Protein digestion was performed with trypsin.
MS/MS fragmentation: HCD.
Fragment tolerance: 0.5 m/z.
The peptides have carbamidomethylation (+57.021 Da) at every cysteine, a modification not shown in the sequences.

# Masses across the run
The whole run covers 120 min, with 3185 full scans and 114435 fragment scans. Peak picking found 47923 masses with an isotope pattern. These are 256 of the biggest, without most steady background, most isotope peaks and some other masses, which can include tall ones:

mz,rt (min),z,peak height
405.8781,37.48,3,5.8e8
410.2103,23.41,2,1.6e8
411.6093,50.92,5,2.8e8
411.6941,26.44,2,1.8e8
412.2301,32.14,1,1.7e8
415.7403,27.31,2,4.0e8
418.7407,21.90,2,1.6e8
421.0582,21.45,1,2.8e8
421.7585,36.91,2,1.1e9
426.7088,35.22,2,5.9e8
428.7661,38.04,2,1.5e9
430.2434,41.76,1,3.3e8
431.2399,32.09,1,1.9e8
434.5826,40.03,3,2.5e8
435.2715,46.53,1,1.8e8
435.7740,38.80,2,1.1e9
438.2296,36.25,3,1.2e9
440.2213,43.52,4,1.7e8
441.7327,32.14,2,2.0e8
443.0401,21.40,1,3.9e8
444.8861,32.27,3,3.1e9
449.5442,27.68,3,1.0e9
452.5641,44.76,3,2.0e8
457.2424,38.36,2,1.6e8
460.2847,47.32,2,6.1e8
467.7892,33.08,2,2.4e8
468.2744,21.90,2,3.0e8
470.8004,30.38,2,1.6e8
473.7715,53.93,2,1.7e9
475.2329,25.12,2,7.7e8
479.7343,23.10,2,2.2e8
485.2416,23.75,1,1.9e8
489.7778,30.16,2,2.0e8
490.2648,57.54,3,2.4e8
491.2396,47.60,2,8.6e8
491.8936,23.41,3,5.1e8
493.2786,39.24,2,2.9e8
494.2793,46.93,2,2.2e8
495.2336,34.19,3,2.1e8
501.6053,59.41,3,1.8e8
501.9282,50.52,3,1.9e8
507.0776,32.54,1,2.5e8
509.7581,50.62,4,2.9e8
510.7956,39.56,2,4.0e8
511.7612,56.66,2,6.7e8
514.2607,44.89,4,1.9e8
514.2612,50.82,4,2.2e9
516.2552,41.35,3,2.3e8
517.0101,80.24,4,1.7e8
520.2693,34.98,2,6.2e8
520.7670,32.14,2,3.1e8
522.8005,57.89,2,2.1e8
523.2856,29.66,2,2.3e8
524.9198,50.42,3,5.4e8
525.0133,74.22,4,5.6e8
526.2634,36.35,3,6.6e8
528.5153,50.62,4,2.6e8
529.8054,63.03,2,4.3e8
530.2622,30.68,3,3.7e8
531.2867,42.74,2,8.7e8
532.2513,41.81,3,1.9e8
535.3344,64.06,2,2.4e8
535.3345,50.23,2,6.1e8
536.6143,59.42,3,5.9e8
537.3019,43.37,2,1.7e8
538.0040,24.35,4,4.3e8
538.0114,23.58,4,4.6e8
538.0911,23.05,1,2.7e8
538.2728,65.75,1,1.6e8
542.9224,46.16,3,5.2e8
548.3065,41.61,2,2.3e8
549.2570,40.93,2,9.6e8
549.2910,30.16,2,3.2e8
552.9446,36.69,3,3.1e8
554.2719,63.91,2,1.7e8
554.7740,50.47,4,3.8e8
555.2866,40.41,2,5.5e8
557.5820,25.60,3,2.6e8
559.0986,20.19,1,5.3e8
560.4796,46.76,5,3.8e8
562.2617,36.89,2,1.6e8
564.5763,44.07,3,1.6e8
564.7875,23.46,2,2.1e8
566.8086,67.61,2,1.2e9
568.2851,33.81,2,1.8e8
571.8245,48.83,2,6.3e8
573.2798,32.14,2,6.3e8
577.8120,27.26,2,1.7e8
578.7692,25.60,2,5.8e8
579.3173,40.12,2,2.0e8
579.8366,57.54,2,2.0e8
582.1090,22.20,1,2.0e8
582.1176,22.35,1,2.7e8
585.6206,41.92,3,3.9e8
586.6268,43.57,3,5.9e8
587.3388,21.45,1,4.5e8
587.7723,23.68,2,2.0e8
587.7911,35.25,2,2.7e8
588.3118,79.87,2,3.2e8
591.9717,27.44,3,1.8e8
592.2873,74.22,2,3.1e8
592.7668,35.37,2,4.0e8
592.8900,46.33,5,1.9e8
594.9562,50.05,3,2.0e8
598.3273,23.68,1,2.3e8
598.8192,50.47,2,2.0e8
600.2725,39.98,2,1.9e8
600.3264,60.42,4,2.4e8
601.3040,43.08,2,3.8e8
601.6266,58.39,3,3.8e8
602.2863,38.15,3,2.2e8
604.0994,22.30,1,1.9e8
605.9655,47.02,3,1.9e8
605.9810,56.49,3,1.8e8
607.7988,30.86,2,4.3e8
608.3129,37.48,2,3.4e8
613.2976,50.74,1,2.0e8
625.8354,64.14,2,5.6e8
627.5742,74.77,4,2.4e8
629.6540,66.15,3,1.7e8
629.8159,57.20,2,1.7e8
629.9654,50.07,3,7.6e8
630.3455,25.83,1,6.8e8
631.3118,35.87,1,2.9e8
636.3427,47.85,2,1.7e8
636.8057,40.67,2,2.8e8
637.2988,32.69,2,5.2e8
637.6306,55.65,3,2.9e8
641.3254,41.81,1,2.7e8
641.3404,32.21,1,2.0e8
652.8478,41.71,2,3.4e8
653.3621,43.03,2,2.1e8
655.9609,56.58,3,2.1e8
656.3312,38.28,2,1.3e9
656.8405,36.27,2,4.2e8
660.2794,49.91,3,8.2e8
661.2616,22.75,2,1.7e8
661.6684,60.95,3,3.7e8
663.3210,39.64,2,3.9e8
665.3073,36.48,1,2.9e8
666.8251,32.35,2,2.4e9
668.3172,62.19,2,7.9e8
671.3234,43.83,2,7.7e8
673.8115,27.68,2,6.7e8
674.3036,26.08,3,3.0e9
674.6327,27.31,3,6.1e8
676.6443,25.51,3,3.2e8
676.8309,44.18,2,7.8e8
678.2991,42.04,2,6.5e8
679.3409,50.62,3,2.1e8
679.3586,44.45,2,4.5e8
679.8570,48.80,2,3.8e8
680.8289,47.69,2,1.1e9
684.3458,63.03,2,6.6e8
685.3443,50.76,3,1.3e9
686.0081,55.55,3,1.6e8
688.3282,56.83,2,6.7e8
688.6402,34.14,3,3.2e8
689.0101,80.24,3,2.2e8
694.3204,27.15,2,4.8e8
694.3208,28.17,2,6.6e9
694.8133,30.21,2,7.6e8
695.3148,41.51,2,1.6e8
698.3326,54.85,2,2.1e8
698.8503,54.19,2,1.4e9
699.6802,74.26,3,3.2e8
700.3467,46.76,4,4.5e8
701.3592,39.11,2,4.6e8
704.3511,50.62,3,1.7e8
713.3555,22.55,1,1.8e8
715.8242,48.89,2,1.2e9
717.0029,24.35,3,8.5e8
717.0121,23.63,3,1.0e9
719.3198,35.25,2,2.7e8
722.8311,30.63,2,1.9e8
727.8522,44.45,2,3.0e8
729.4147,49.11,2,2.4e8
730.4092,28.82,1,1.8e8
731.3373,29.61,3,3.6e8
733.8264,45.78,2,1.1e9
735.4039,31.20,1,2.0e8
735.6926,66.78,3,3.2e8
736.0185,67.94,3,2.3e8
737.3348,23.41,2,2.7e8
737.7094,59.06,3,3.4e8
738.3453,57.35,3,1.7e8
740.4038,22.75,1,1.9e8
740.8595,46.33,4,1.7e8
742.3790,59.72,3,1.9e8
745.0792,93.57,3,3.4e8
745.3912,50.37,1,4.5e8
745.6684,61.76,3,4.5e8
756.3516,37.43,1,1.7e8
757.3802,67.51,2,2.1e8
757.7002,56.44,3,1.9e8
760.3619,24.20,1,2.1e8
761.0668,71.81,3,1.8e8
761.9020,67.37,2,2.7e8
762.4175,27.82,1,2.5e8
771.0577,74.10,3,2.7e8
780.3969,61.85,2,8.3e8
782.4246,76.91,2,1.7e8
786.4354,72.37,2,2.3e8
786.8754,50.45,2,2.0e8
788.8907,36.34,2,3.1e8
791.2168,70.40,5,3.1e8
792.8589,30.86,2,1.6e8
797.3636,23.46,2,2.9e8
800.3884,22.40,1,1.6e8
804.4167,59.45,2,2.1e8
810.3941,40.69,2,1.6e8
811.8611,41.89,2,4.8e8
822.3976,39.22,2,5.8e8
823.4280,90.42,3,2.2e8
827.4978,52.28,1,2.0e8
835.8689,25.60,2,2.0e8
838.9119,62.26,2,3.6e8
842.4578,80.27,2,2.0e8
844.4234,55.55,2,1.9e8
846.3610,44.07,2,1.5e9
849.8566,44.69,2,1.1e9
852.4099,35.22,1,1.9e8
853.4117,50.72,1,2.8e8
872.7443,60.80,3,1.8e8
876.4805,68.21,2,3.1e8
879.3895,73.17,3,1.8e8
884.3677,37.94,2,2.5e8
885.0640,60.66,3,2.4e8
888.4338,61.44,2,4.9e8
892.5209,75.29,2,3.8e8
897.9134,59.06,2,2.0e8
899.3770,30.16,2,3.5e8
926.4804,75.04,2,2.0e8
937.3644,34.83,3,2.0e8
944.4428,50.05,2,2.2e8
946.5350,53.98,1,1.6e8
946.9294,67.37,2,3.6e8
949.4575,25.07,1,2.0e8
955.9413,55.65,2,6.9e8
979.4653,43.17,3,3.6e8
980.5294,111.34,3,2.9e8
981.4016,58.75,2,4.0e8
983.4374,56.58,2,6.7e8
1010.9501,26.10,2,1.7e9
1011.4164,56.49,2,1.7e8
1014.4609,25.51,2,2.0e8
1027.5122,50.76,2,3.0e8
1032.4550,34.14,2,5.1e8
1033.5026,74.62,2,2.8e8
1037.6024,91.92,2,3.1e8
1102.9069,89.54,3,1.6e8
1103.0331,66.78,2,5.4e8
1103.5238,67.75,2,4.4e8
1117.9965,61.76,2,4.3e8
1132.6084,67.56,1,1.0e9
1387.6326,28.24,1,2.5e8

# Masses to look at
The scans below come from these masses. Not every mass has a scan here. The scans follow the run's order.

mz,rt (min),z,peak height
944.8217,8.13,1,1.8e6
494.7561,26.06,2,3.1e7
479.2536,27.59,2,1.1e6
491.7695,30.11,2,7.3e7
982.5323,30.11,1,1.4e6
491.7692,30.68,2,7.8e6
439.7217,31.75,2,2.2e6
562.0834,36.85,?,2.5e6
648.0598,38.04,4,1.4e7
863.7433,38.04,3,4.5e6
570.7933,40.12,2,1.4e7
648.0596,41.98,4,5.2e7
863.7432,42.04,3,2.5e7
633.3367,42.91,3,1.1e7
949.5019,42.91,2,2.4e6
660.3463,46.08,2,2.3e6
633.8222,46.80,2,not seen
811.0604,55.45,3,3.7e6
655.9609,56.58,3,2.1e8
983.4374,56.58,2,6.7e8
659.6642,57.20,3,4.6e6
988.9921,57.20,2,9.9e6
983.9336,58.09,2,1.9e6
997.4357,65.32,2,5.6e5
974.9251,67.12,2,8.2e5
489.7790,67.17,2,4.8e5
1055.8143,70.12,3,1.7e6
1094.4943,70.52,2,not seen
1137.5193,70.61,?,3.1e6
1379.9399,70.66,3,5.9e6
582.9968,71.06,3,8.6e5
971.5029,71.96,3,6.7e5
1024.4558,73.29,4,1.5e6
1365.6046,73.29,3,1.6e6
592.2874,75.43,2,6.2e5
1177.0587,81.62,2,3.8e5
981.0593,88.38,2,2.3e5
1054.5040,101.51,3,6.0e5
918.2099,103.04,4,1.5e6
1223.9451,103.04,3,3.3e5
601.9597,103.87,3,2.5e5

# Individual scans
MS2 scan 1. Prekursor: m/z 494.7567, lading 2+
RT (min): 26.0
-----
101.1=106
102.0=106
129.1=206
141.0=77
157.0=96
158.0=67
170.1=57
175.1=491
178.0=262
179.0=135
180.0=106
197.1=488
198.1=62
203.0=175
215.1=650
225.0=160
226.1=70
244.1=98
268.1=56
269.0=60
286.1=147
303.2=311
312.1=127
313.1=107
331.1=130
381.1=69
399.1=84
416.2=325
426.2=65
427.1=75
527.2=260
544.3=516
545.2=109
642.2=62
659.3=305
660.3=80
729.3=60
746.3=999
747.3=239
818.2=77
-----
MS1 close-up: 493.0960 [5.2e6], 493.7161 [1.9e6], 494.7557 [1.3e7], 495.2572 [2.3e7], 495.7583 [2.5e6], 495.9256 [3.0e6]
What each peak is: no assignments
Sequence: no reliable match

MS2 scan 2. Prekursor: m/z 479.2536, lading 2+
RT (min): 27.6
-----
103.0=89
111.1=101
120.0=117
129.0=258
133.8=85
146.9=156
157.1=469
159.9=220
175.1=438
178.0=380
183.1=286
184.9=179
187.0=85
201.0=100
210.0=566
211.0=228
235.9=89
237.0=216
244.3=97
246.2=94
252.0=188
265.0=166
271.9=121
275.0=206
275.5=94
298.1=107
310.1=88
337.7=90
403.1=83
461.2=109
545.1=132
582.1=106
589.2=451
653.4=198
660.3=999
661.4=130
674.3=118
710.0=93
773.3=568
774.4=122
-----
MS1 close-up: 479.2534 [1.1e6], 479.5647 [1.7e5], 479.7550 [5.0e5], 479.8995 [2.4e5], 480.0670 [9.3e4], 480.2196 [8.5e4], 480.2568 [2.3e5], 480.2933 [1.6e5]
What each peak is: 157.1 [a2], 175.1 [y1], 184.9 [b2], 298.1 [b3], 403.1 [y3], 589.2 [y5], 660.3 [y6], 661.4 [y6 isotope], 773.3 [y7], 774.4 [y7 isotope]
Sequence: SPLAGEEVR (prob. 90%)

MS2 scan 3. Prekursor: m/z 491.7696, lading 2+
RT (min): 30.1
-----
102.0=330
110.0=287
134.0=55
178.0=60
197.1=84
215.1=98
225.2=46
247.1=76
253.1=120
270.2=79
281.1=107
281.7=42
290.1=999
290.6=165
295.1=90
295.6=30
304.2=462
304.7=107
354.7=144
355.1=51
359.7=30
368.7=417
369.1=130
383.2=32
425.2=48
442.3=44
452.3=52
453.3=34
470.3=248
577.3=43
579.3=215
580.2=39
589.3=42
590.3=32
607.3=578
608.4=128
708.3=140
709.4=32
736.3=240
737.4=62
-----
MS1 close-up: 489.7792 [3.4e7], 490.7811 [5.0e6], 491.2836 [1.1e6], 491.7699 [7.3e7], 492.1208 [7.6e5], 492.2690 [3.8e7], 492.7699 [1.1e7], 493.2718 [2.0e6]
What each peak is: 110.0 [immonium H], 134.0 [y1], 247.1 [y2], 253.1 [b2-NH3], 270.2 [b2], 304.2 [b5++], 368.7 [b6++], 383.2 [b3], 442.3 [a4], 452.3 [b4-H2O], 470.3 [b4], 579.3 [a5], 589.3 [b5-H2O], 607.3 [b5], 608.4 [b5 isotope], 708.3 [a6], 736.3 [b6], 737.4 [b6 isotope]
Sequence: IRISHELD (prob. 99%)

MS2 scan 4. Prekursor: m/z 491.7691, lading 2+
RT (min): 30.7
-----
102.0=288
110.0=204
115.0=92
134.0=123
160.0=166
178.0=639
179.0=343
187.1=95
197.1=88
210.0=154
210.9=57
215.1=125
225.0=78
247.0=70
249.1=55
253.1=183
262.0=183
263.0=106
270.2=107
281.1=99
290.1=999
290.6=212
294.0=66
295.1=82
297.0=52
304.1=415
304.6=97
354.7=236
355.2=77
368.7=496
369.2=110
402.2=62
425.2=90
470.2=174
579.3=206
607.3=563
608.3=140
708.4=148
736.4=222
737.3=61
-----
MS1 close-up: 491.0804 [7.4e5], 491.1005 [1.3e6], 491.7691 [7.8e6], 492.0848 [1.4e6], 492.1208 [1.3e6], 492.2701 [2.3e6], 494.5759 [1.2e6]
Same precursor as scan 3. Recurring here: that scan's b2, b4, b5, b5++, b6, b6++, y1 and y2.
What each peak is: 110.0 [immonium H], 134.0 [y1], 247.0 [y2], 253.1 [b2-NH3], 270.2 [b2], 304.1 [b5++], 355.2 [a3], 368.7 [b6++], 425.2 [b7++], 470.2 [b4], 579.3 [a5], 607.3 [b5], 608.3 [b5 isotope], 708.4 [a6], 736.4 [b6], 737.3 [b6 isotope]
Sequence: IRISHELD (prob. 99%)

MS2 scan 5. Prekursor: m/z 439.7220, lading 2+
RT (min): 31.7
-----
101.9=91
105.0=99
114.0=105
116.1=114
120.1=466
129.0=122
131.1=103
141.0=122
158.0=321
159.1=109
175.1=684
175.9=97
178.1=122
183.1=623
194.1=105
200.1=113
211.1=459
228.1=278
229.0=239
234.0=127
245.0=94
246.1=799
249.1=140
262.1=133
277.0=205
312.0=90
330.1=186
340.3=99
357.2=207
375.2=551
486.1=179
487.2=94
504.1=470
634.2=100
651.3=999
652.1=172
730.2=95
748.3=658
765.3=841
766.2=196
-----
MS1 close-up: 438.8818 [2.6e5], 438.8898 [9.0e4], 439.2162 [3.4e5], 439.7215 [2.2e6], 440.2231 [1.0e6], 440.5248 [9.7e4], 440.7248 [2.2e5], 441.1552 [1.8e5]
What each peak is: 120.1 [immonium F], 158.0 [y1-NH3], 175.1 [y1], 200.1 [a2], 211.1 [b2-NH3], 228.1 [b2], 246.1 [y2], 357.2 [b3-H2O or y3-H2O], 375.2 [y3 or b3], 504.1 [y4], 651.3 [y5], 652.1 [y5 isotope], 748.3 [y6-NH3], 765.3 [y6], 766.2 [y6 isotope]
Sequence: LNFEEAR (prob. 99%)

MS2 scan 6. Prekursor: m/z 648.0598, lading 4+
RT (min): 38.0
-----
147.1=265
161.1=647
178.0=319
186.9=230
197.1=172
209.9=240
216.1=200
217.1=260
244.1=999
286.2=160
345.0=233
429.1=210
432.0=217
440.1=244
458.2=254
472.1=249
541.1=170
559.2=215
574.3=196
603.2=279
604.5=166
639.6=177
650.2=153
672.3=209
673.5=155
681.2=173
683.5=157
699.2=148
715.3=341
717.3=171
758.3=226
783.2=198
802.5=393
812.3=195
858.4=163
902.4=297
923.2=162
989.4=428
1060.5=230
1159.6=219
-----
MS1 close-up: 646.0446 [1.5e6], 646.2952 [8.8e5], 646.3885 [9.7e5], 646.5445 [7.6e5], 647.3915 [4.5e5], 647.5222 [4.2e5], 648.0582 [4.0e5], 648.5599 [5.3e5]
What each peak is: 147.1 [y1], 161.1 [a2], 244.1 [y2], 345.0 [y3], 458.2 [y4], 603.2 [y16+++], 681.2 [y12++ or y18-H2O+++], 715.3 [y6], 758.3 [y20+++], 783.2 [b7], 802.5 [y7], 1159.6 [y10]
Sequence: TSQLTDHSEETNSDELSKELTPK (prob. 99%)

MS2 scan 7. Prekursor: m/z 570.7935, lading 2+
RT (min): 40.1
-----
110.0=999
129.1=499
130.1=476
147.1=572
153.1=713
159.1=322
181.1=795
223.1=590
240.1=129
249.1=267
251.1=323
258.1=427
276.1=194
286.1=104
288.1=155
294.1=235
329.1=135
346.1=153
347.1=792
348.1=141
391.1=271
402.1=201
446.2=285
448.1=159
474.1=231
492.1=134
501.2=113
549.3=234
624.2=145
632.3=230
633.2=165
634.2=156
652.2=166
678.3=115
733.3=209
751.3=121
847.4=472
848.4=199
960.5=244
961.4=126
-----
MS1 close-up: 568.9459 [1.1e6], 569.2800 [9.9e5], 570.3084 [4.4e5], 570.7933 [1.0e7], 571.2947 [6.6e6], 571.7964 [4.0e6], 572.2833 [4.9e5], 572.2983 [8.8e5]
What each peak is: 110.0 [immonium H], 129.1 [y1-H2O], 147.1 [y1], 153.1 [a1], 159.1 [immonium W], 181.1 [b1], 258.1 [y2-H2O], 276.1 [y2 or b2-H2O], 294.1 [b2], 329.1 [y3-H2O], 347.1 [y3], 391.1 [b3-NH3], 446.2 [y4], 492.1 [b4-NH3], 632.3 [y5], 678.3 [b5-NH3], 733.3 [y6], 847.4 [y7], 960.5 [y8], 961.4 [y8 isotope]
Sequence: [Carbamyl]-HINTWVAEK (prob. 85%)

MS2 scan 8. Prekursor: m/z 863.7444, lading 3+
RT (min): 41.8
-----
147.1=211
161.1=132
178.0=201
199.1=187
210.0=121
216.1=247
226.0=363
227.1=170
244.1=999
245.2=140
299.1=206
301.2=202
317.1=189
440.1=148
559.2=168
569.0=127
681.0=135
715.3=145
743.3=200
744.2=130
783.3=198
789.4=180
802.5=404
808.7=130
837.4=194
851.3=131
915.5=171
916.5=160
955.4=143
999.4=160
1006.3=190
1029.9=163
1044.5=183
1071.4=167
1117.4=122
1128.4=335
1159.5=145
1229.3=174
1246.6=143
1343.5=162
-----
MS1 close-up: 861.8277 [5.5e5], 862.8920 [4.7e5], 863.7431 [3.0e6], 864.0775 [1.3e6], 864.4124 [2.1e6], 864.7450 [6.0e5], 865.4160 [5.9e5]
The same neutral mass as scan 6, in a different charge state, but 4 min later. The peaks in common include that scan's b7, y1, y2, y6, y7 and y10.
What each peak is: 147.1 [y1], 161.1 [a2], 226.0 [y2-H2O], 244.1 [y2], 299.1 [b3-H2O], 317.1 [b3], 440.1 [y4-H2O], 681.0 [y12++], 715.3 [y6], 783.3 [b7], 802.5 [y7], 851.3 [y15-H2O++], 915.5 [y8], 999.4 [b9], 1029.9 [y18++], 1044.5 [y9], 1071.4 [y19-H2O++], 1128.4 [b10], 1159.5 [y10], 1229.3 [b11], 1246.6 [y11], 1343.5 [b12]
Sequence: TSQLTDHSEETNSDELSKELTPK (prob. 99%)

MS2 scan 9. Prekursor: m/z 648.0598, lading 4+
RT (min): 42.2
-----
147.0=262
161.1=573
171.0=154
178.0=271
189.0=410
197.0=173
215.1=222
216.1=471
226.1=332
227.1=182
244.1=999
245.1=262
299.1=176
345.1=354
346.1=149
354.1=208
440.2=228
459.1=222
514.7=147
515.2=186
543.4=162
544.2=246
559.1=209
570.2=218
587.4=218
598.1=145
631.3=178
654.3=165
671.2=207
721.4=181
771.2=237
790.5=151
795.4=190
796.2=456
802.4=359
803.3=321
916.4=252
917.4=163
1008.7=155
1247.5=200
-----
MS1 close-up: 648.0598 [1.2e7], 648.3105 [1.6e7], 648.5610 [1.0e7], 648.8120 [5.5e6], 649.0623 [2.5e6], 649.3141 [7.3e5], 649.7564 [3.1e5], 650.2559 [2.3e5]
The same precursor as scan 6, but 4 min later. Shared peaks include scan 6's y1, y2, y3 and y7.
What each peak is: 147.0 [y1], 161.1 [a2], 171.0 [b2-H2O], 189.0 [b2], 226.1 [y2-H2O], 244.1 [y2], 299.1 [b3-H2O], 345.1 [y3], 440.2 [y4-H2O], 570.2 [y5-NH3], 587.4 [y5], 796.2 [y14++], 802.4 [y7]
Sequence: TSQLTDHSEETNSDELSKELTPK (prob. 90%)

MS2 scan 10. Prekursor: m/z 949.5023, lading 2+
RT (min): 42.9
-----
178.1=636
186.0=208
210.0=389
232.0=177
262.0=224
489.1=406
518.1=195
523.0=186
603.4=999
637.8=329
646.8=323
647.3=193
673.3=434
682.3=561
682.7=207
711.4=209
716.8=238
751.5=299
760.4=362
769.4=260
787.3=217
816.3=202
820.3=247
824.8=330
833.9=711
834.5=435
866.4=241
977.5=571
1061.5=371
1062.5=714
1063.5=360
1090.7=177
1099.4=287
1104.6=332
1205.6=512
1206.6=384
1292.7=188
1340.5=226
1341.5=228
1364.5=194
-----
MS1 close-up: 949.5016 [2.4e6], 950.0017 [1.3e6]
What each peak is: 232.0 [y2], 518.1 [y5-NH3], 603.4 [b10++], 637.8 [y12++], 682.3 [b12++], 711.4 [b6], 769.4 [b14++], 833.9 [b15++], 977.5 [b8], 1090.7 [b9], 1205.6 [b10], 1206.6 [b10 isotope], 1292.7 [b11]
Sequence: LKIRISHELDSASSEVN (prob. 99%)

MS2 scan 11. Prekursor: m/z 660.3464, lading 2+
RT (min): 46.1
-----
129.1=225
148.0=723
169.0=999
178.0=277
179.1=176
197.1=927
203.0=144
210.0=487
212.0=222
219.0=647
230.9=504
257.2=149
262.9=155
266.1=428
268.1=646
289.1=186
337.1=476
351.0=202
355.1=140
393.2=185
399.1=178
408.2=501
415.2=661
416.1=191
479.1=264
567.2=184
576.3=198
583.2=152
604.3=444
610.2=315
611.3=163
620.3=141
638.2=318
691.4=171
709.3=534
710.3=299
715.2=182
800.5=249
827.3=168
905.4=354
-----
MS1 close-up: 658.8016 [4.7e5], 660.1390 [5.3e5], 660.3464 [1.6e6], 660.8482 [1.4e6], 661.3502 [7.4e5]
What each peak is: 148.0 [y1], 203.0 [a2], 219.0 [y2], 230.9 [b2], 399.1 [b4], 415.2 [y4], 416.1 [y4 isotope], 567.2 [b6], 611.3 [y6], 620.3 [b7-H2O], 638.2 [b7], 691.4 [b8-H2O], 709.3 [b8], 710.3 [b8 isotope], 905.4 [b10]
Sequence: TEAPPAAAPVPVAE (prob. 99%)

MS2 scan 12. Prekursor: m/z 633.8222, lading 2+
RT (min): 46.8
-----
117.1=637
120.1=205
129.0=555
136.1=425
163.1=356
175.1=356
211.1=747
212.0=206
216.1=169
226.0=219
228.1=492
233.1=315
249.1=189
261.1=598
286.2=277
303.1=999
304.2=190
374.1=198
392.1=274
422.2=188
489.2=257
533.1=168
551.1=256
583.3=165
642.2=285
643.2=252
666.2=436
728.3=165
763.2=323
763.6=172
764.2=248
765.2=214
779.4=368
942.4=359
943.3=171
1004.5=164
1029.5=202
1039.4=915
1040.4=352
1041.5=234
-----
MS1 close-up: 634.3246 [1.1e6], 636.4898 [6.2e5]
What each peak is: 120.1 [immonium F], 129.0 [y1-H2O], 136.1 [immonium Y], 211.1 [b2-NH3], 228.1 [b2], 422.2 [y3], 533.1 [y4-H2O], 551.1 [y4], 583.3 [b5-H2O], 666.2 [y5], 779.4 [y6], 942.4 [y7], 943.3 [y7 isotope], 1039.4 [y8], 1040.4 [y8 isotope]
Sequence: VQPYLDEFQK (prob. 98%)

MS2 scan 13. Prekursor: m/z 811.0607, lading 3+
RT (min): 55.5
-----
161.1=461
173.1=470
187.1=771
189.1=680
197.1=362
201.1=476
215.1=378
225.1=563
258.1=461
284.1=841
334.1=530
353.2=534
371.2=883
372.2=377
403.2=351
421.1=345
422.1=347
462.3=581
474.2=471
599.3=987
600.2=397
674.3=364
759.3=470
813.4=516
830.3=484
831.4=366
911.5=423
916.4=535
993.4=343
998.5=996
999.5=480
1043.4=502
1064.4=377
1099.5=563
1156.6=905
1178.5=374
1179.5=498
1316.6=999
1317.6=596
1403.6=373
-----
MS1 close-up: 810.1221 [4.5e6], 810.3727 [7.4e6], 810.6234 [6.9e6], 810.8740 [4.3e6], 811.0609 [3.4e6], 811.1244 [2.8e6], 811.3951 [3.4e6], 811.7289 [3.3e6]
What each peak is: 462.3 [y4], 599.3 [y5], 600.2 [y5 isotope], 674.3 [b7], 911.5 [y8], 916.4 [b9], 998.5 [y9], 999.5 [y9 isotope], 1099.5 [y10], 1156.6 [y11], 1316.6 [y12], 1317.6 [y12 isotope]
Sequence: LPGFGDSIEAQCGTSVNVHSSLR (prob. 90%)

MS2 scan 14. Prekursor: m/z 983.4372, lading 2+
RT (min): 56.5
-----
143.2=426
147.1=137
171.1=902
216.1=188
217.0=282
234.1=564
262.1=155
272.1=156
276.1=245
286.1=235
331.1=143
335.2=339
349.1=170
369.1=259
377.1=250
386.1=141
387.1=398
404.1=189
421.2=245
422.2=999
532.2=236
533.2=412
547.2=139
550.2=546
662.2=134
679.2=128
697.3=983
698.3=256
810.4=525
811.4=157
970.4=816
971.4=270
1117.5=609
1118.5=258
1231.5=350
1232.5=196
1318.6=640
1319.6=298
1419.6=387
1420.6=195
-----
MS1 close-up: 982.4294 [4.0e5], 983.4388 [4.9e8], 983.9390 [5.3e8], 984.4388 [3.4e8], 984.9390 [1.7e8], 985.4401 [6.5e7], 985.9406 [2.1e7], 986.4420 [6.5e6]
What each peak is: 143.2 [a2], 147.1 [y1], 171.1 [b2], 216.1 [y2-H2O], 217.0 [y2-NH3], 234.1 [y2], 272.1 [b3], 335.2 [y3], 369.1 [b4-H2O], 387.1 [b4], 404.1 [y4-H2O], 422.2 [y4], 532.2 [y5-H2O], 533.2 [y5-NH3], 547.2 [b5], 550.2 [y5], 679.2 [y6-H2O], 697.3 [y6], 698.3 [y6 isotope], 810.4 [y7], 811.4 [y7 isotope], 970.4 [y8], 971.4 [y8 isotope], 1117.5 [y9], 1118.5 [y9 isotope], 1231.5 [y10], 1232.5 [y10 isotope], 1318.6 [y11], 1319.6 [y11 isotope], 1419.6 [y12], 1420.6 [y12 isotope]
Sequence: AVTDCTSNFCLFQSTSK (prob. 99%)

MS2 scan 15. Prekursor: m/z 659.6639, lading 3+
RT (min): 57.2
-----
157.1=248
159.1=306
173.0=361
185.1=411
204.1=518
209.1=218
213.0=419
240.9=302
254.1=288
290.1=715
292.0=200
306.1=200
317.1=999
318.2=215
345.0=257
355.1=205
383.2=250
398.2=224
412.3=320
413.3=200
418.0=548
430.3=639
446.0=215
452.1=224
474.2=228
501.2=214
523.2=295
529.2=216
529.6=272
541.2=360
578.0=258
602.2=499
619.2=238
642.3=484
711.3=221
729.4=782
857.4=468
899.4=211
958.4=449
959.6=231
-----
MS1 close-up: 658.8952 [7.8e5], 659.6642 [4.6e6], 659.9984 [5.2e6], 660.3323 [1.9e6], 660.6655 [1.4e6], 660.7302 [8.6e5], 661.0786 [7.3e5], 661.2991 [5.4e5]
What each peak is: 157.1 [a2], 159.1 [y3++], 185.1 [b2], 204.1 [y2], 317.1 [y3], 345.0 [b3], 412.3 [y4-H2O], 430.3 [y4], 474.2 [b4], 529.2 [y5], 602.2 [b5], 642.3 [y6], 711.3 [y7-H2O], 729.4 [y7], 857.4 [y9], 958.4 [y10], 959.6 [y10 isotope]
Sequence: IACEQCQETGASLVLLGK (prob. 99%)

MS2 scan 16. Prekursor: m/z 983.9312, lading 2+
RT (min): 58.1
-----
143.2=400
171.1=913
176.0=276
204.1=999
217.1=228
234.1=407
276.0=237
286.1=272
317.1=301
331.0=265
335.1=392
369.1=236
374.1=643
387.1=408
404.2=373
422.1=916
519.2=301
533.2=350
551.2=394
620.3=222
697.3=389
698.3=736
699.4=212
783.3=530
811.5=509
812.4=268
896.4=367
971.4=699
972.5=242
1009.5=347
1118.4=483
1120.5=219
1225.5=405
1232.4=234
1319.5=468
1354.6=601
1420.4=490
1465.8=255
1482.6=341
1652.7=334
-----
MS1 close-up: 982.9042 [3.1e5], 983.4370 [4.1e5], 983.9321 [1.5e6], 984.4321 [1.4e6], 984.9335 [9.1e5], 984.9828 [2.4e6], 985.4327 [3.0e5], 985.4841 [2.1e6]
Against scan 14, this peptide measures about 0.99 Da heavier. Shared peaks include that scan's b2, b4, y2, y3 and y4.
What each peak is: 171.1 [b2], 217.1 [y2-NH3], 234.1 [y2], 335.1 [y3], 369.1 [b4-H2O], 387.1 [b4], 404.2 [y4-H2O], 422.1 [y4], 519.2 [a5], 533.2 [y5-H2O], 551.2 [y5], 620.3 [a6], 698.3 [y6], 699.4 [y6 isotope], 811.5 [y7], 812.4 [y7 isotope], 971.4 [y8], 972.5 [y8 isotope], 1118.4 [y9], 1232.4 [y10], 1319.5 [y11], 1420.4 [y12]
Sequence: AVTDCTSNFCLFQ[Deamidated]STSK (prob. 99%)

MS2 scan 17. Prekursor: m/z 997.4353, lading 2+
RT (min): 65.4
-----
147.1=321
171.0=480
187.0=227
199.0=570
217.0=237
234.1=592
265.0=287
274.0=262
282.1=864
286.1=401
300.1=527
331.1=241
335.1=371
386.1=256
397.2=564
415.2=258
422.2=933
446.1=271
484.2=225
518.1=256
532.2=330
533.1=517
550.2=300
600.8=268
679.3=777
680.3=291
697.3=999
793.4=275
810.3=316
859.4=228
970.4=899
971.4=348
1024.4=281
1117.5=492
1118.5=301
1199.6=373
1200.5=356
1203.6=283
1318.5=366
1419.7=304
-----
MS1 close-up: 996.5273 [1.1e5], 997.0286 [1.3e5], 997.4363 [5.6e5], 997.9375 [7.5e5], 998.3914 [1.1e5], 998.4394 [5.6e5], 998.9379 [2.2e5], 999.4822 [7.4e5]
Against scan 14, this peptide measures about 28.00 Da heavier. Shared peaks include that scan's y4, y5, y6, y7, y8, y9, y11 and y12. Moved by the same mass: that scan's b2 to 199.0, b3 to 300.1, b4 to 415.2.
What each peak is: 147.1 [y1], 171.0 [a2], 199.0 [b2], 217.0 [y2-NH3], 234.1 [y2], 282.1 [b3-H2O], 300.1 [b3], 335.1 [y3], 397.2 [b4-H2O], 415.2 [b4], 422.2 [y4], 532.2 [y5-H2O], 550.2 [y5], 679.3 [y6-H2O], 697.3 [y6], 793.4 [y7-NH3], 810.3 [y7], 859.4 [b8-H2O], 970.4 [y8], 971.4 [y8 isotope], 1024.4 [b9], 1117.5 [y9], 1118.5 [y9 isotope], 1318.5 [y11], 1419.7 [y12]
Sequence: [Formyl]-AVTDCTSNFCLFQSTSK (prob. 85%)

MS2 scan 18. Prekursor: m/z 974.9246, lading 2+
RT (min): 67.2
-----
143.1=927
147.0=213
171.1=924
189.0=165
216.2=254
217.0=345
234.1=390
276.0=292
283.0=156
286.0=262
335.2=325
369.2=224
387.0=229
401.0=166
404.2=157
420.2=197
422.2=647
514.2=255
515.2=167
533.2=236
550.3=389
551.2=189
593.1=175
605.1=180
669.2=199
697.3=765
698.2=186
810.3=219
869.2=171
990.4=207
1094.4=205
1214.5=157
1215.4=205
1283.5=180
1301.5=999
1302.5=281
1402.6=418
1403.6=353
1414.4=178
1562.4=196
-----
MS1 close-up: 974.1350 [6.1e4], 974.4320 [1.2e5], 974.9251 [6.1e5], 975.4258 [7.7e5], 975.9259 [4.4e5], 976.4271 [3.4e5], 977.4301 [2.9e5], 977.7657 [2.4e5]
Relative to scan 14, this peptide measures about 17.03 Da lighter. Shared peaks include scan 14's b4, y1, y2, y3, y4, y5, y6 and y7. Moved by the same mass: scan 14's y10 to 1214.5, y11 to 1301.5, y12 to 1402.6.
What each peak is: 143.1 [a2], 147.0 [y1], 171.1 [b2], 216.2 [y2-H2O], 217.0 [y2-NH3], 234.1 [y2], 335.2 [y3], 369.2 [b4-H2O], 387.0 [b4], 404.2 [y4-H2O], 422.2 [y4], 533.2 [y5-NH3], 550.3 [y5], 551.2 [y5 isotope], 697.3 [y6], 698.2 [y6 isotope], 810.3 [y7], 1214.5 [y10], 1283.5 [y11-H2O], 1301.5 [y11], 1302.5 [y11 isotope], 1402.6 [y12], 1403.6 [y12 isotope]
Sequence: AVTDCTSN[Ammonia-loss]FCLFQSTSK (prob. 70%)

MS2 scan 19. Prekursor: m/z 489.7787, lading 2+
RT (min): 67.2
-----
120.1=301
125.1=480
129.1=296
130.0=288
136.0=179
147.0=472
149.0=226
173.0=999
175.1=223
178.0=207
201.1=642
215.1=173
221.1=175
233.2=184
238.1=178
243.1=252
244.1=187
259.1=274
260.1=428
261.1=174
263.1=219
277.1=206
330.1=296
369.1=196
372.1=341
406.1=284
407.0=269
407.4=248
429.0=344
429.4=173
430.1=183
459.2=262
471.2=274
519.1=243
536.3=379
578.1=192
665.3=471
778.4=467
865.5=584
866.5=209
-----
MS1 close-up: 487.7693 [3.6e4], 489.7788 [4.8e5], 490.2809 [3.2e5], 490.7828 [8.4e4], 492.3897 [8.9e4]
What each peak is: 120.1 [immonium F], 129.1 [y1-H2O], 147.0 [y1], 173.0 [a2], 201.1 [b2], 243.1 [y2-NH3], 260.1 [y2], 536.3 [y4], 665.3 [y5], 778.4 [y6], 865.5 [y7], 866.5 [y7 isotope]
Sequence: LSLEEFIK (prob. 99%)

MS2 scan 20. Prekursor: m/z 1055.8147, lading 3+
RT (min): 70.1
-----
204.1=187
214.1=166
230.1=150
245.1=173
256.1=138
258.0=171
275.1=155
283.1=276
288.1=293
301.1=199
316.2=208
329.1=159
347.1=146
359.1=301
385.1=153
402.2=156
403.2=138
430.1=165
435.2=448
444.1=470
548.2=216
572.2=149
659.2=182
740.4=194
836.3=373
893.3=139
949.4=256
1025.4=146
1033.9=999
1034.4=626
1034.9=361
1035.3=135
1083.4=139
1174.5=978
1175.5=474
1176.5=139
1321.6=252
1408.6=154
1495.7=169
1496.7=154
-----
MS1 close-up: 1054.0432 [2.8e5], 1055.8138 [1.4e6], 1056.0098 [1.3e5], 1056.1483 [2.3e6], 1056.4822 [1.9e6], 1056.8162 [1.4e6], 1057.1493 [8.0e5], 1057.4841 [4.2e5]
What each peak is: 204.1 [y2], 214.1 [b3], 258.0 [y3-NH3], 275.1 [y3], 283.1 [b4-H2O], 301.1 [b4], 430.1 [b5-H2O], 435.2 [y4], 548.2 [y5], 659.2 [y6-NH3], 836.3 [y7], 949.4 [y8], 1033.9 [y18++], 1083.4 [y19++], 1174.5 [y10], 1175.5 [y10 isotope], 1321.6 [y11], 1408.6 [y12], 1495.7 [y13], 1496.7 [y13 isotope]
Sequence: AAASFFSASCVPCADQSSFPKLCQLCAGK (prob. 99%)

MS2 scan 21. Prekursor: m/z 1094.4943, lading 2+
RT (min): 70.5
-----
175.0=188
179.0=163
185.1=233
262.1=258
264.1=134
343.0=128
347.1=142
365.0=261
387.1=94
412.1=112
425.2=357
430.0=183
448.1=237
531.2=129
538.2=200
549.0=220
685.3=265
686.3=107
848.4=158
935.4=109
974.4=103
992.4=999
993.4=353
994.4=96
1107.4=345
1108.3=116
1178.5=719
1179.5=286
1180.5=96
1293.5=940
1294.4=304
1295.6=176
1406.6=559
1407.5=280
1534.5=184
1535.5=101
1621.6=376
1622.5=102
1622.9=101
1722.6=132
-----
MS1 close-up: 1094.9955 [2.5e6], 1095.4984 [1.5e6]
What each peak is: 175.0 [y1], 179.0 [a1], 262.1 [y2], 264.1 [b2], 347.1 [b3-H2O], 365.0 [b3], 425.2 [y3], 448.1 [b4-H2O], 538.2 [y4], 549.0 [b5-H2O], 685.3 [y5], 686.3 [y5 isotope], 848.4 [y6], 935.4 [y7], 974.4 [y8-H2O], 992.4 [y8], 993.4 [y8 isotope], 1107.4 [y9], 1108.3 [y9 isotope], 1178.5 [y10], 1179.5 [y10 isotope], 1293.5 [y11], 1294.4 [y11 isotope], 1406.6 [y12], 1407.5 [y12 isotope], 1534.5 [y13], 1535.5 [y13 isotope], 1621.6 [y14], 1622.5 [y14 isotope]
Sequence: [Carbamyl]-YGTTTSQLDADGSYFLYSR (prob. 60%)

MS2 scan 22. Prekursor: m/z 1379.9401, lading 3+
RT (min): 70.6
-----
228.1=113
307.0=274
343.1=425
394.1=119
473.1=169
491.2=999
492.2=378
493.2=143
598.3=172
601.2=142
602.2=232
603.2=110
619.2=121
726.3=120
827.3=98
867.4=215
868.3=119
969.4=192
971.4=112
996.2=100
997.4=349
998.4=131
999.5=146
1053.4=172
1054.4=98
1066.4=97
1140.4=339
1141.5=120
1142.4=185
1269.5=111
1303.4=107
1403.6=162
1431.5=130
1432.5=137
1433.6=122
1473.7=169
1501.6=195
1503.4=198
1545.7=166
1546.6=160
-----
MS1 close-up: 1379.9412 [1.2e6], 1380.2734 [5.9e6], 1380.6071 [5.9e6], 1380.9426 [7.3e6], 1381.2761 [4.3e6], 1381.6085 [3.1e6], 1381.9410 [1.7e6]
What each peak is: no assignments
Sequence: no confident match

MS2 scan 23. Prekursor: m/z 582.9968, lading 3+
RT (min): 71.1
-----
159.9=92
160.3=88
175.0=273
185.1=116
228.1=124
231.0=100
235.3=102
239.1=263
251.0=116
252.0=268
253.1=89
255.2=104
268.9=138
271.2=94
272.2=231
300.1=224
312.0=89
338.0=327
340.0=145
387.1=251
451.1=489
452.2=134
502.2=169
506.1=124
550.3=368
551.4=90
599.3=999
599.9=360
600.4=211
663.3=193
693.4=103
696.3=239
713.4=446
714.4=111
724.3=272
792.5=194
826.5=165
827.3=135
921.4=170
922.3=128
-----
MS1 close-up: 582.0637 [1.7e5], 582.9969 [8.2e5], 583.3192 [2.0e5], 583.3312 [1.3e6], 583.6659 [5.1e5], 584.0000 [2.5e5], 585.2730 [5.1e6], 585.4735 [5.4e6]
What each peak is: 175.0 [y1], 239.1 [b2], 271.2 [y2-NH3], 300.1 [y5++], 338.0 [b3], 387.1 [y3], 451.1 [b4], 452.2 [b4 isotope], 502.2 [y4], 550.3 [b5], 551.4 [b5 isotope], 599.3 [y5], 663.3 [b6], 696.3 [y6-NH3 or y12-H2O++], 713.4 [y6], 714.4 [y6 isotope], 792.5 [b7], 826.5 [y7], 921.4 [b8], 922.3 [b8 isotope]
Sequence: THVLVLEELNPDVLR (prob. 99%)

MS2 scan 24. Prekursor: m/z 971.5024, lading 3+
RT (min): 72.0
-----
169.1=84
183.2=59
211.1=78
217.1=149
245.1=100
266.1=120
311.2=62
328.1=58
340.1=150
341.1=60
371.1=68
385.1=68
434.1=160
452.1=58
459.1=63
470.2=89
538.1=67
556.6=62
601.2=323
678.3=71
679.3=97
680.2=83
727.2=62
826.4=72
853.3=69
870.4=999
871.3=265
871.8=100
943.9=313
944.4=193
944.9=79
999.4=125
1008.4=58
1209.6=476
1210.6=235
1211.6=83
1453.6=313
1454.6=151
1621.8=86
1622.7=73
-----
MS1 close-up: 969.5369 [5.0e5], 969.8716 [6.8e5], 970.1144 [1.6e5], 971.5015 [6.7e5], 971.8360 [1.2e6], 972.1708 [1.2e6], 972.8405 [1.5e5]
What each peak is: 211.1 [b2-H2O], 266.1 [y6++], 340.1 [b4-NH3], 371.1 [y4-NH3], 385.1 [b10++], 459.1 [y5], 470.2 [b12++], 538.1 [b7-H2O], 601.2 [y7], 679.3 [y14++], 727.2 [y15++], 826.4 [b11], 853.3 [y10-NH3], 870.4 [y10], 871.3 [y10 isotope], 943.9 [y20++], 999.4 [y11], 1008.4 [b13-H2O], 1209.6 [y13], 1210.6 [y13 isotope], 1453.6 [y15], 1454.6 [y15 isotope], 1621.8 [y17], 1622.7 [y17 isotope]
Sequence: EVAGGAAAAAGLSPPAPAPFPLEPGDAAAAAAR (prob. 90%)

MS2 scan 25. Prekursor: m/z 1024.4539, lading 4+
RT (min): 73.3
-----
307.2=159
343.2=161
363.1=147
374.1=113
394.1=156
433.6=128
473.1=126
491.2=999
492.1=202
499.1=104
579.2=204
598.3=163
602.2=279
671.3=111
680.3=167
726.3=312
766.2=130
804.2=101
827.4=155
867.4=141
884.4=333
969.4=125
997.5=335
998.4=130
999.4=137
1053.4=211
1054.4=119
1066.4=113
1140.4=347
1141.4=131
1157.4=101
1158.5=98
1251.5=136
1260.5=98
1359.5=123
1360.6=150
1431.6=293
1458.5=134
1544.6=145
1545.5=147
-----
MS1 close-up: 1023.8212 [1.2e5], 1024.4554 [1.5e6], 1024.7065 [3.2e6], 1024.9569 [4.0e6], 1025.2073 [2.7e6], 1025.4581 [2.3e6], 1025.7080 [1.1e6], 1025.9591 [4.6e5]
What each peak is: 307.2 [y2], 343.2 [b3], 394.1 [y3], 473.1 [y4-H2O], 491.2 [y4], 492.1 [y4 isotope], 579.2 [b11++], 598.3 [b6], 602.2 [y5-NH3], 680.3 [b13++], 726.3 [b7], 766.2 [y6], 827.4 [b8], 867.4 [y7], 884.4 [b9], 969.4 [a10], 997.5 [b10], 998.4 [b10 isotope], 1053.4 [y9], 1054.4 [y9 isotope], 1140.4 [y10], 1141.4 [y10 isotope], 1157.4 [b11], 1251.5 [y11-NH3], 1260.5 [a12], 1359.5 [b13], 1431.6 [y12], 1458.5 [b14], 1544.6 [y13], 1545.5 [y13 isotope]
Sequence: RADPSAQTGICMAVEGDNCVFDGVIYQSGETFQPSCK (prob. 99%)

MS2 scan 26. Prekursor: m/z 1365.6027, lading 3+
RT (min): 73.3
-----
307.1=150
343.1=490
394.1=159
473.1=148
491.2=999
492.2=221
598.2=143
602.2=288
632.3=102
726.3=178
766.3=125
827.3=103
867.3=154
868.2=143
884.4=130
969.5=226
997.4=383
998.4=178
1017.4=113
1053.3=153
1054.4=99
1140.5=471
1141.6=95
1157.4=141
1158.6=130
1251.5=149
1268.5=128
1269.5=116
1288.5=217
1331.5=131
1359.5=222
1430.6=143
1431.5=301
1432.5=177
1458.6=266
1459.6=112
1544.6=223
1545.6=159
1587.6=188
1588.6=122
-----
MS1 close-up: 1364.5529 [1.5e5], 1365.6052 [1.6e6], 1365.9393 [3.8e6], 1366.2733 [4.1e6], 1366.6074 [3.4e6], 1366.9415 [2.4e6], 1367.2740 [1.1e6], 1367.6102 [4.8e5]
Same neutral mass as scan 25, in a different charge state and at about the same time. Recurring here: that scan's y3, y4, y6, y7, y9, y10, y12 and y13.
What each peak is: 307.1 [y2], 343.1 [b3], 394.1 [y3], 473.1 [y4-H2O], 491.2 [y4], 492.2 [y4 isotope], 598.2 [b6], 602.2 [y5-NH3], 726.3 [b7], 766.3 [y6], 827.3 [b8], 867.3 [y7], 884.4 [b9], 969.5 [a10], 997.4 [b10], 998.4 [b10 isotope], 1017.4 [b19++], 1053.3 [y9], 1054.4 [y9 isotope], 1140.5 [y10], 1141.6 [y10 isotope], 1157.4 [b11], 1158.6 [b11 isotope], 1251.5 [y11-NH3], 1268.5 [y11], 1269.5 [y11 isotope], 1288.5 [b12], 1331.5 [a13], 1359.5 [b13], 1430.6 [a14], 1431.5 [y12], 1432.5 [y12 isotope], 1458.6 [b14], 1459.6 [b14 isotope], 1544.6 [y13], 1545.6 [y13 isotope], 1587.6 [b15], 1588.6 [b15 isotope]
Sequence: RADPSAQTGICMAVEGDNCVFDGVIYQSGETFQPSCK (prob. 99%)

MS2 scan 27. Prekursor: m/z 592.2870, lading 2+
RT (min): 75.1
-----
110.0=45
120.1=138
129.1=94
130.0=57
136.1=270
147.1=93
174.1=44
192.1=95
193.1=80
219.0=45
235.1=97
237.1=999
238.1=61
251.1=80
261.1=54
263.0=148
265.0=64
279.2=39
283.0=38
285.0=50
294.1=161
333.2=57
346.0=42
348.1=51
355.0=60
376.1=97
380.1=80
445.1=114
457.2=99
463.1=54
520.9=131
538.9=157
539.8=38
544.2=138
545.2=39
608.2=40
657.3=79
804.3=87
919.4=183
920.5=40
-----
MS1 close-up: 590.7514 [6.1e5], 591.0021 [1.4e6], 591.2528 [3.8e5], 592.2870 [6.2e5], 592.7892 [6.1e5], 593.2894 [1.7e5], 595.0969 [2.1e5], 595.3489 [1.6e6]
What each peak is: 120.1 [immonium F], 129.1 [y1-H2O], 136.1 [immonium Y], 147.1 [y1], 237.1 [a2], 265.0 [b2], 294.1 [y2], 380.1 [b3], 457.2 [y3], 544.2 [y4], 545.2 [y4 isotope], 657.3 [y5], 804.3 [y6], 919.4 [y7], 920.5 [y7 isotope]
Sequence: TYDFLSYFK (prob. 99%)

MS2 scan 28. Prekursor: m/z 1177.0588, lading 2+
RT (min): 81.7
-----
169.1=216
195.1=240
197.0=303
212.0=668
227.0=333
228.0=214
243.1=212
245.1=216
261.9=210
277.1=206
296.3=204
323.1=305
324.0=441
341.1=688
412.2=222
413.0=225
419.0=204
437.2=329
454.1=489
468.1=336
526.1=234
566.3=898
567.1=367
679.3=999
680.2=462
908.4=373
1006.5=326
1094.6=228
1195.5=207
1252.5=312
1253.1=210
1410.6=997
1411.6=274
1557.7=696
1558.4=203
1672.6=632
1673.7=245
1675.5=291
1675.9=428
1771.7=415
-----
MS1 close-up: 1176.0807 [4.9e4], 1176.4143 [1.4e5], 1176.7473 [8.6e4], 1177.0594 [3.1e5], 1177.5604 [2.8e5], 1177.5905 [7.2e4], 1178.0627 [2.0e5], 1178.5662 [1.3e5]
What each peak is: 195.1 [b2-NH3], 212.0 [b2], 323.1 [b3-H2O], 324.0 [b3-NH3], 341.1 [b3], 437.2 [b4-NH3], 454.1 [b4], 566.3 [y4], 567.1 [y4 isotope], 679.3 [y5], 680.2 [y5 isotope], 908.4 [y8], 1094.6 [y10], 1195.5 [y11], 1252.5 [y12], 1410.6 [y14], 1411.6 [y14 isotope], 1557.7 [y15], 1672.6 [y16], 1673.7 [y16 isotope], 1771.7 [y17]
Sequence: NPELQVDFGTGTGEGGDIPFRF (prob. 99%)

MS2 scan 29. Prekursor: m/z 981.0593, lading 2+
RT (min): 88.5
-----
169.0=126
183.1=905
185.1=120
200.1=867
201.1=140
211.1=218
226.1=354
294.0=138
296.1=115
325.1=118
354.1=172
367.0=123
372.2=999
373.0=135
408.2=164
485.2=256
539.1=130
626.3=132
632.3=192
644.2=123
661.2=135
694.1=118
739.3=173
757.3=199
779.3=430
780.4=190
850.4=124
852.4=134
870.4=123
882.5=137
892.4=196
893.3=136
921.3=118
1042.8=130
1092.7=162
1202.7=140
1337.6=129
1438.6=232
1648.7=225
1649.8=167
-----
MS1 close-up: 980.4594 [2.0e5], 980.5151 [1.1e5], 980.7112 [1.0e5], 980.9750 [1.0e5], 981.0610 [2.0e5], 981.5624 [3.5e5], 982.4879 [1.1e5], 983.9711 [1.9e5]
What each peak is: 183.1 [b2-NH3], 200.1 [b2], 296.1 [b3-NH3], 354.1 [y3-H2O], 372.2 [y3], 373.0 [y3 isotope], 485.2 [y4], 632.3 [y5], 779.3 [y6], 780.4 [y6 isotope], 852.4 [b9-NH3], 892.4 [y7], 893.3 [y7 isotope], 1092.7 [y9], 1337.6 [y12], 1438.6 [y13], 1648.7 [y15], 1649.8 [y15 isotope]
Sequence: AQLPLTGSTSIIFFLPQK (prob. 99%)

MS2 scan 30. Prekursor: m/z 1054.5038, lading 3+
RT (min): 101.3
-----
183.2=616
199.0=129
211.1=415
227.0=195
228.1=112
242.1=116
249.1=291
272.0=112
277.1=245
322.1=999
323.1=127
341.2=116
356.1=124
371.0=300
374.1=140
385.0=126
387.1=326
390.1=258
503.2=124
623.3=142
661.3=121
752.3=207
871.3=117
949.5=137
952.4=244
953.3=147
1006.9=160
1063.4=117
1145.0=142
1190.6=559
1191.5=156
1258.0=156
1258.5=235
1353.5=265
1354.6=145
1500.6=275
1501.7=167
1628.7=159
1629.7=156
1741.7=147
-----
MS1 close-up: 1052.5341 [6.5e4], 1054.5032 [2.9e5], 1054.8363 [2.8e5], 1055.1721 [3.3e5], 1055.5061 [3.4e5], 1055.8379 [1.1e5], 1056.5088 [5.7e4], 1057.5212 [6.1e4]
What each peak is: 249.1 [a2], 277.1 [b2], 322.1 [y2], 356.1 [b3-H2O], 374.1 [b3], 623.3 [y5], 661.3 [b11++], 752.3 [y6], 871.3 [y14++], 949.5 [y16++], 952.4 [y8], 953.3 [y8 isotope], 1006.9 [y17++], 1063.4 [y18++], 1145.0 [y19++], 1190.6 [y10], 1191.5 [y10 isotope], 1258.5 [y21++], 1353.5 [y11], 1354.6 [y11 isotope], 1500.6 [y12], 1501.7 [y12 isotope], 1628.7 [y13], 1629.7 [y13 isotope], 1741.7 [y14]
Sequence: EFPICPEYLDGVIQFYHTTVESVDFR (prob. 99%)

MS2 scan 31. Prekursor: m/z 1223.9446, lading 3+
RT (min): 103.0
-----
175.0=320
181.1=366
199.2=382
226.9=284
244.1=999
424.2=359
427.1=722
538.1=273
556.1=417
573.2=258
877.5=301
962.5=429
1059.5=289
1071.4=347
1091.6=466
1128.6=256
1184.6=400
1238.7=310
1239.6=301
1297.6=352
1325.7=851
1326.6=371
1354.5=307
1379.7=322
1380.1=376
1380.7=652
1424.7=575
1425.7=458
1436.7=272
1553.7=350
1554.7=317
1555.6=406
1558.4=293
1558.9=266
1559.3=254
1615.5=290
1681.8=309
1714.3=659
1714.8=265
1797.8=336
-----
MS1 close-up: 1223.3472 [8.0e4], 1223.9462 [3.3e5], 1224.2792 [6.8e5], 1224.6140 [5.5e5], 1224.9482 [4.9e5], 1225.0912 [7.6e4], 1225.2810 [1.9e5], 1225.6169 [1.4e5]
What each peak is: 175.0 [y1], 181.1 [y3++], 226.9 [b2-NH3], 244.1 [b2], 538.1 [b5-NH3], 573.2 [y5], 962.5 [y8], 1059.5 [b9], 1091.6 [y9], 1184.6 [y20++], 1238.7 [y10], 1239.6 [y10 isotope], 1325.7 [y11], 1326.6 [y11 isotope], 1354.5 [b23++], 1380.1 [y23++], 1424.7 [y12], 1425.7 [y12 isotope], 1436.7 [y24++], 1553.7 [y13], 1554.7 [y13 isotope], 1558.4 [y26++], 1681.8 [y14], 1714.3 [y29++]
Sequence: DQPTIDEIFQDLDTNKDKEVSFEEFIVLVSR (prob. 99%)

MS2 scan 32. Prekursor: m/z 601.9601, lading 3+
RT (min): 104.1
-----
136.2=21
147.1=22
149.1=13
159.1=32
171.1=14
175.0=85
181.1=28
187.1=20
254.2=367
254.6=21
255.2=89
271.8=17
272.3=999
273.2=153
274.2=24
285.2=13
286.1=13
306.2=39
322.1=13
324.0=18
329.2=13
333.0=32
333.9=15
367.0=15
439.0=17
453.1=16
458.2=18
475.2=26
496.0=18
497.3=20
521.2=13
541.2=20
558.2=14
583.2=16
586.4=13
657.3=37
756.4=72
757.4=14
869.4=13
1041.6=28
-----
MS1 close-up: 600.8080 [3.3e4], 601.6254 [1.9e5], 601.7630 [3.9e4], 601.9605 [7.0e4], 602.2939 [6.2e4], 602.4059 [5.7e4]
What each peak is: no assignments
Sequence: unassigned

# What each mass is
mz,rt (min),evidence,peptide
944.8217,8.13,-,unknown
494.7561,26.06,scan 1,unknown
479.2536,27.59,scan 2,SPLAGEEVR
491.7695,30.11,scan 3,IRISHELD
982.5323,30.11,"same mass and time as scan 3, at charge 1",IRISHELD
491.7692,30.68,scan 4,IRISHELD
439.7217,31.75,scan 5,LNFEEAR
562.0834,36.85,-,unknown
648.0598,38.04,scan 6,TSQLTDHSEETNSDELSKELTPK
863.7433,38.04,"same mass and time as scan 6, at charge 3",TSQLTDHSEETNSDELSKELTPK
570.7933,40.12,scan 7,[Carbamyl]-HINTWVAEK
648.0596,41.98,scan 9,TSQLTDHSEETNSDELSKELTPK
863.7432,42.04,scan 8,TSQLTDHSEETNSDELSKELTPK
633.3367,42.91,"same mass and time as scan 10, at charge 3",LKIRISHELDSASSEVN
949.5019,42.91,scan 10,LKIRISHELDSASSEVN
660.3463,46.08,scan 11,TEAPPAAAPVPVAE
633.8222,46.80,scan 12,VQPYLDEFQK
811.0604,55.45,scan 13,LPGFGDSIEAQCGTSVNVHSSLR
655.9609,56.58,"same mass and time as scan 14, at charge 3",AVTDCTSNFCLFQSTSK
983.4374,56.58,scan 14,AVTDCTSNFCLFQSTSK
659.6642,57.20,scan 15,IACEQCQETGASLVLLGK
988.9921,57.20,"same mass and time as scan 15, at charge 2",IACEQCQETGASLVLLGK
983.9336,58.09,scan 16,AVTDCTSNFCLFQ[Deamidated]STSK
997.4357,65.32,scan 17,[Formyl]-AVTDCTSNFCLFQSTSK
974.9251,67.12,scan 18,AVTDCTSN[Ammonia-loss]FCLFQSTSK (uncertain)
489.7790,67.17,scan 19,LSLEEFIK
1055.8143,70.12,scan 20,AAASFFSASCVPCADQSSFPKLCQLCAGK
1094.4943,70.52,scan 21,[Carbamyl]-YGTTTSQLDADGSYFLYSR (uncertain)
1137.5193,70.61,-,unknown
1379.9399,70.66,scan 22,unknown
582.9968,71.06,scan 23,THVLVLEELNPDVLR
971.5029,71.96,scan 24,EVAGGAAAAAGLSPPAPAPFPLEPGDAAAAAAR
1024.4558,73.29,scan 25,RADPSAQTGICMAVEGDNCVFDGVIYQSGETFQPSCK
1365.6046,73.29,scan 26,RADPSAQTGICMAVEGDNCVFDGVIYQSGETFQPSCK
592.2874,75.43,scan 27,TYDFLSYFK
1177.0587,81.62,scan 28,NPELQVDFGTGTGEGGDIPFRF
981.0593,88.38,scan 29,AQLPLTGSTSIIFFLPQK
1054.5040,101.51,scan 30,EFPICPEYLDGVIQFYHTTVESVDFR
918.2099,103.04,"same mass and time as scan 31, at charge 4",DQPTIDEIFQDLDTNKDKEVSFEEFIVLVSR
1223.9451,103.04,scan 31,DQPTIDEIFQDLDTNKDKEVSFEEFIVLVSR
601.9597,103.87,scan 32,unknown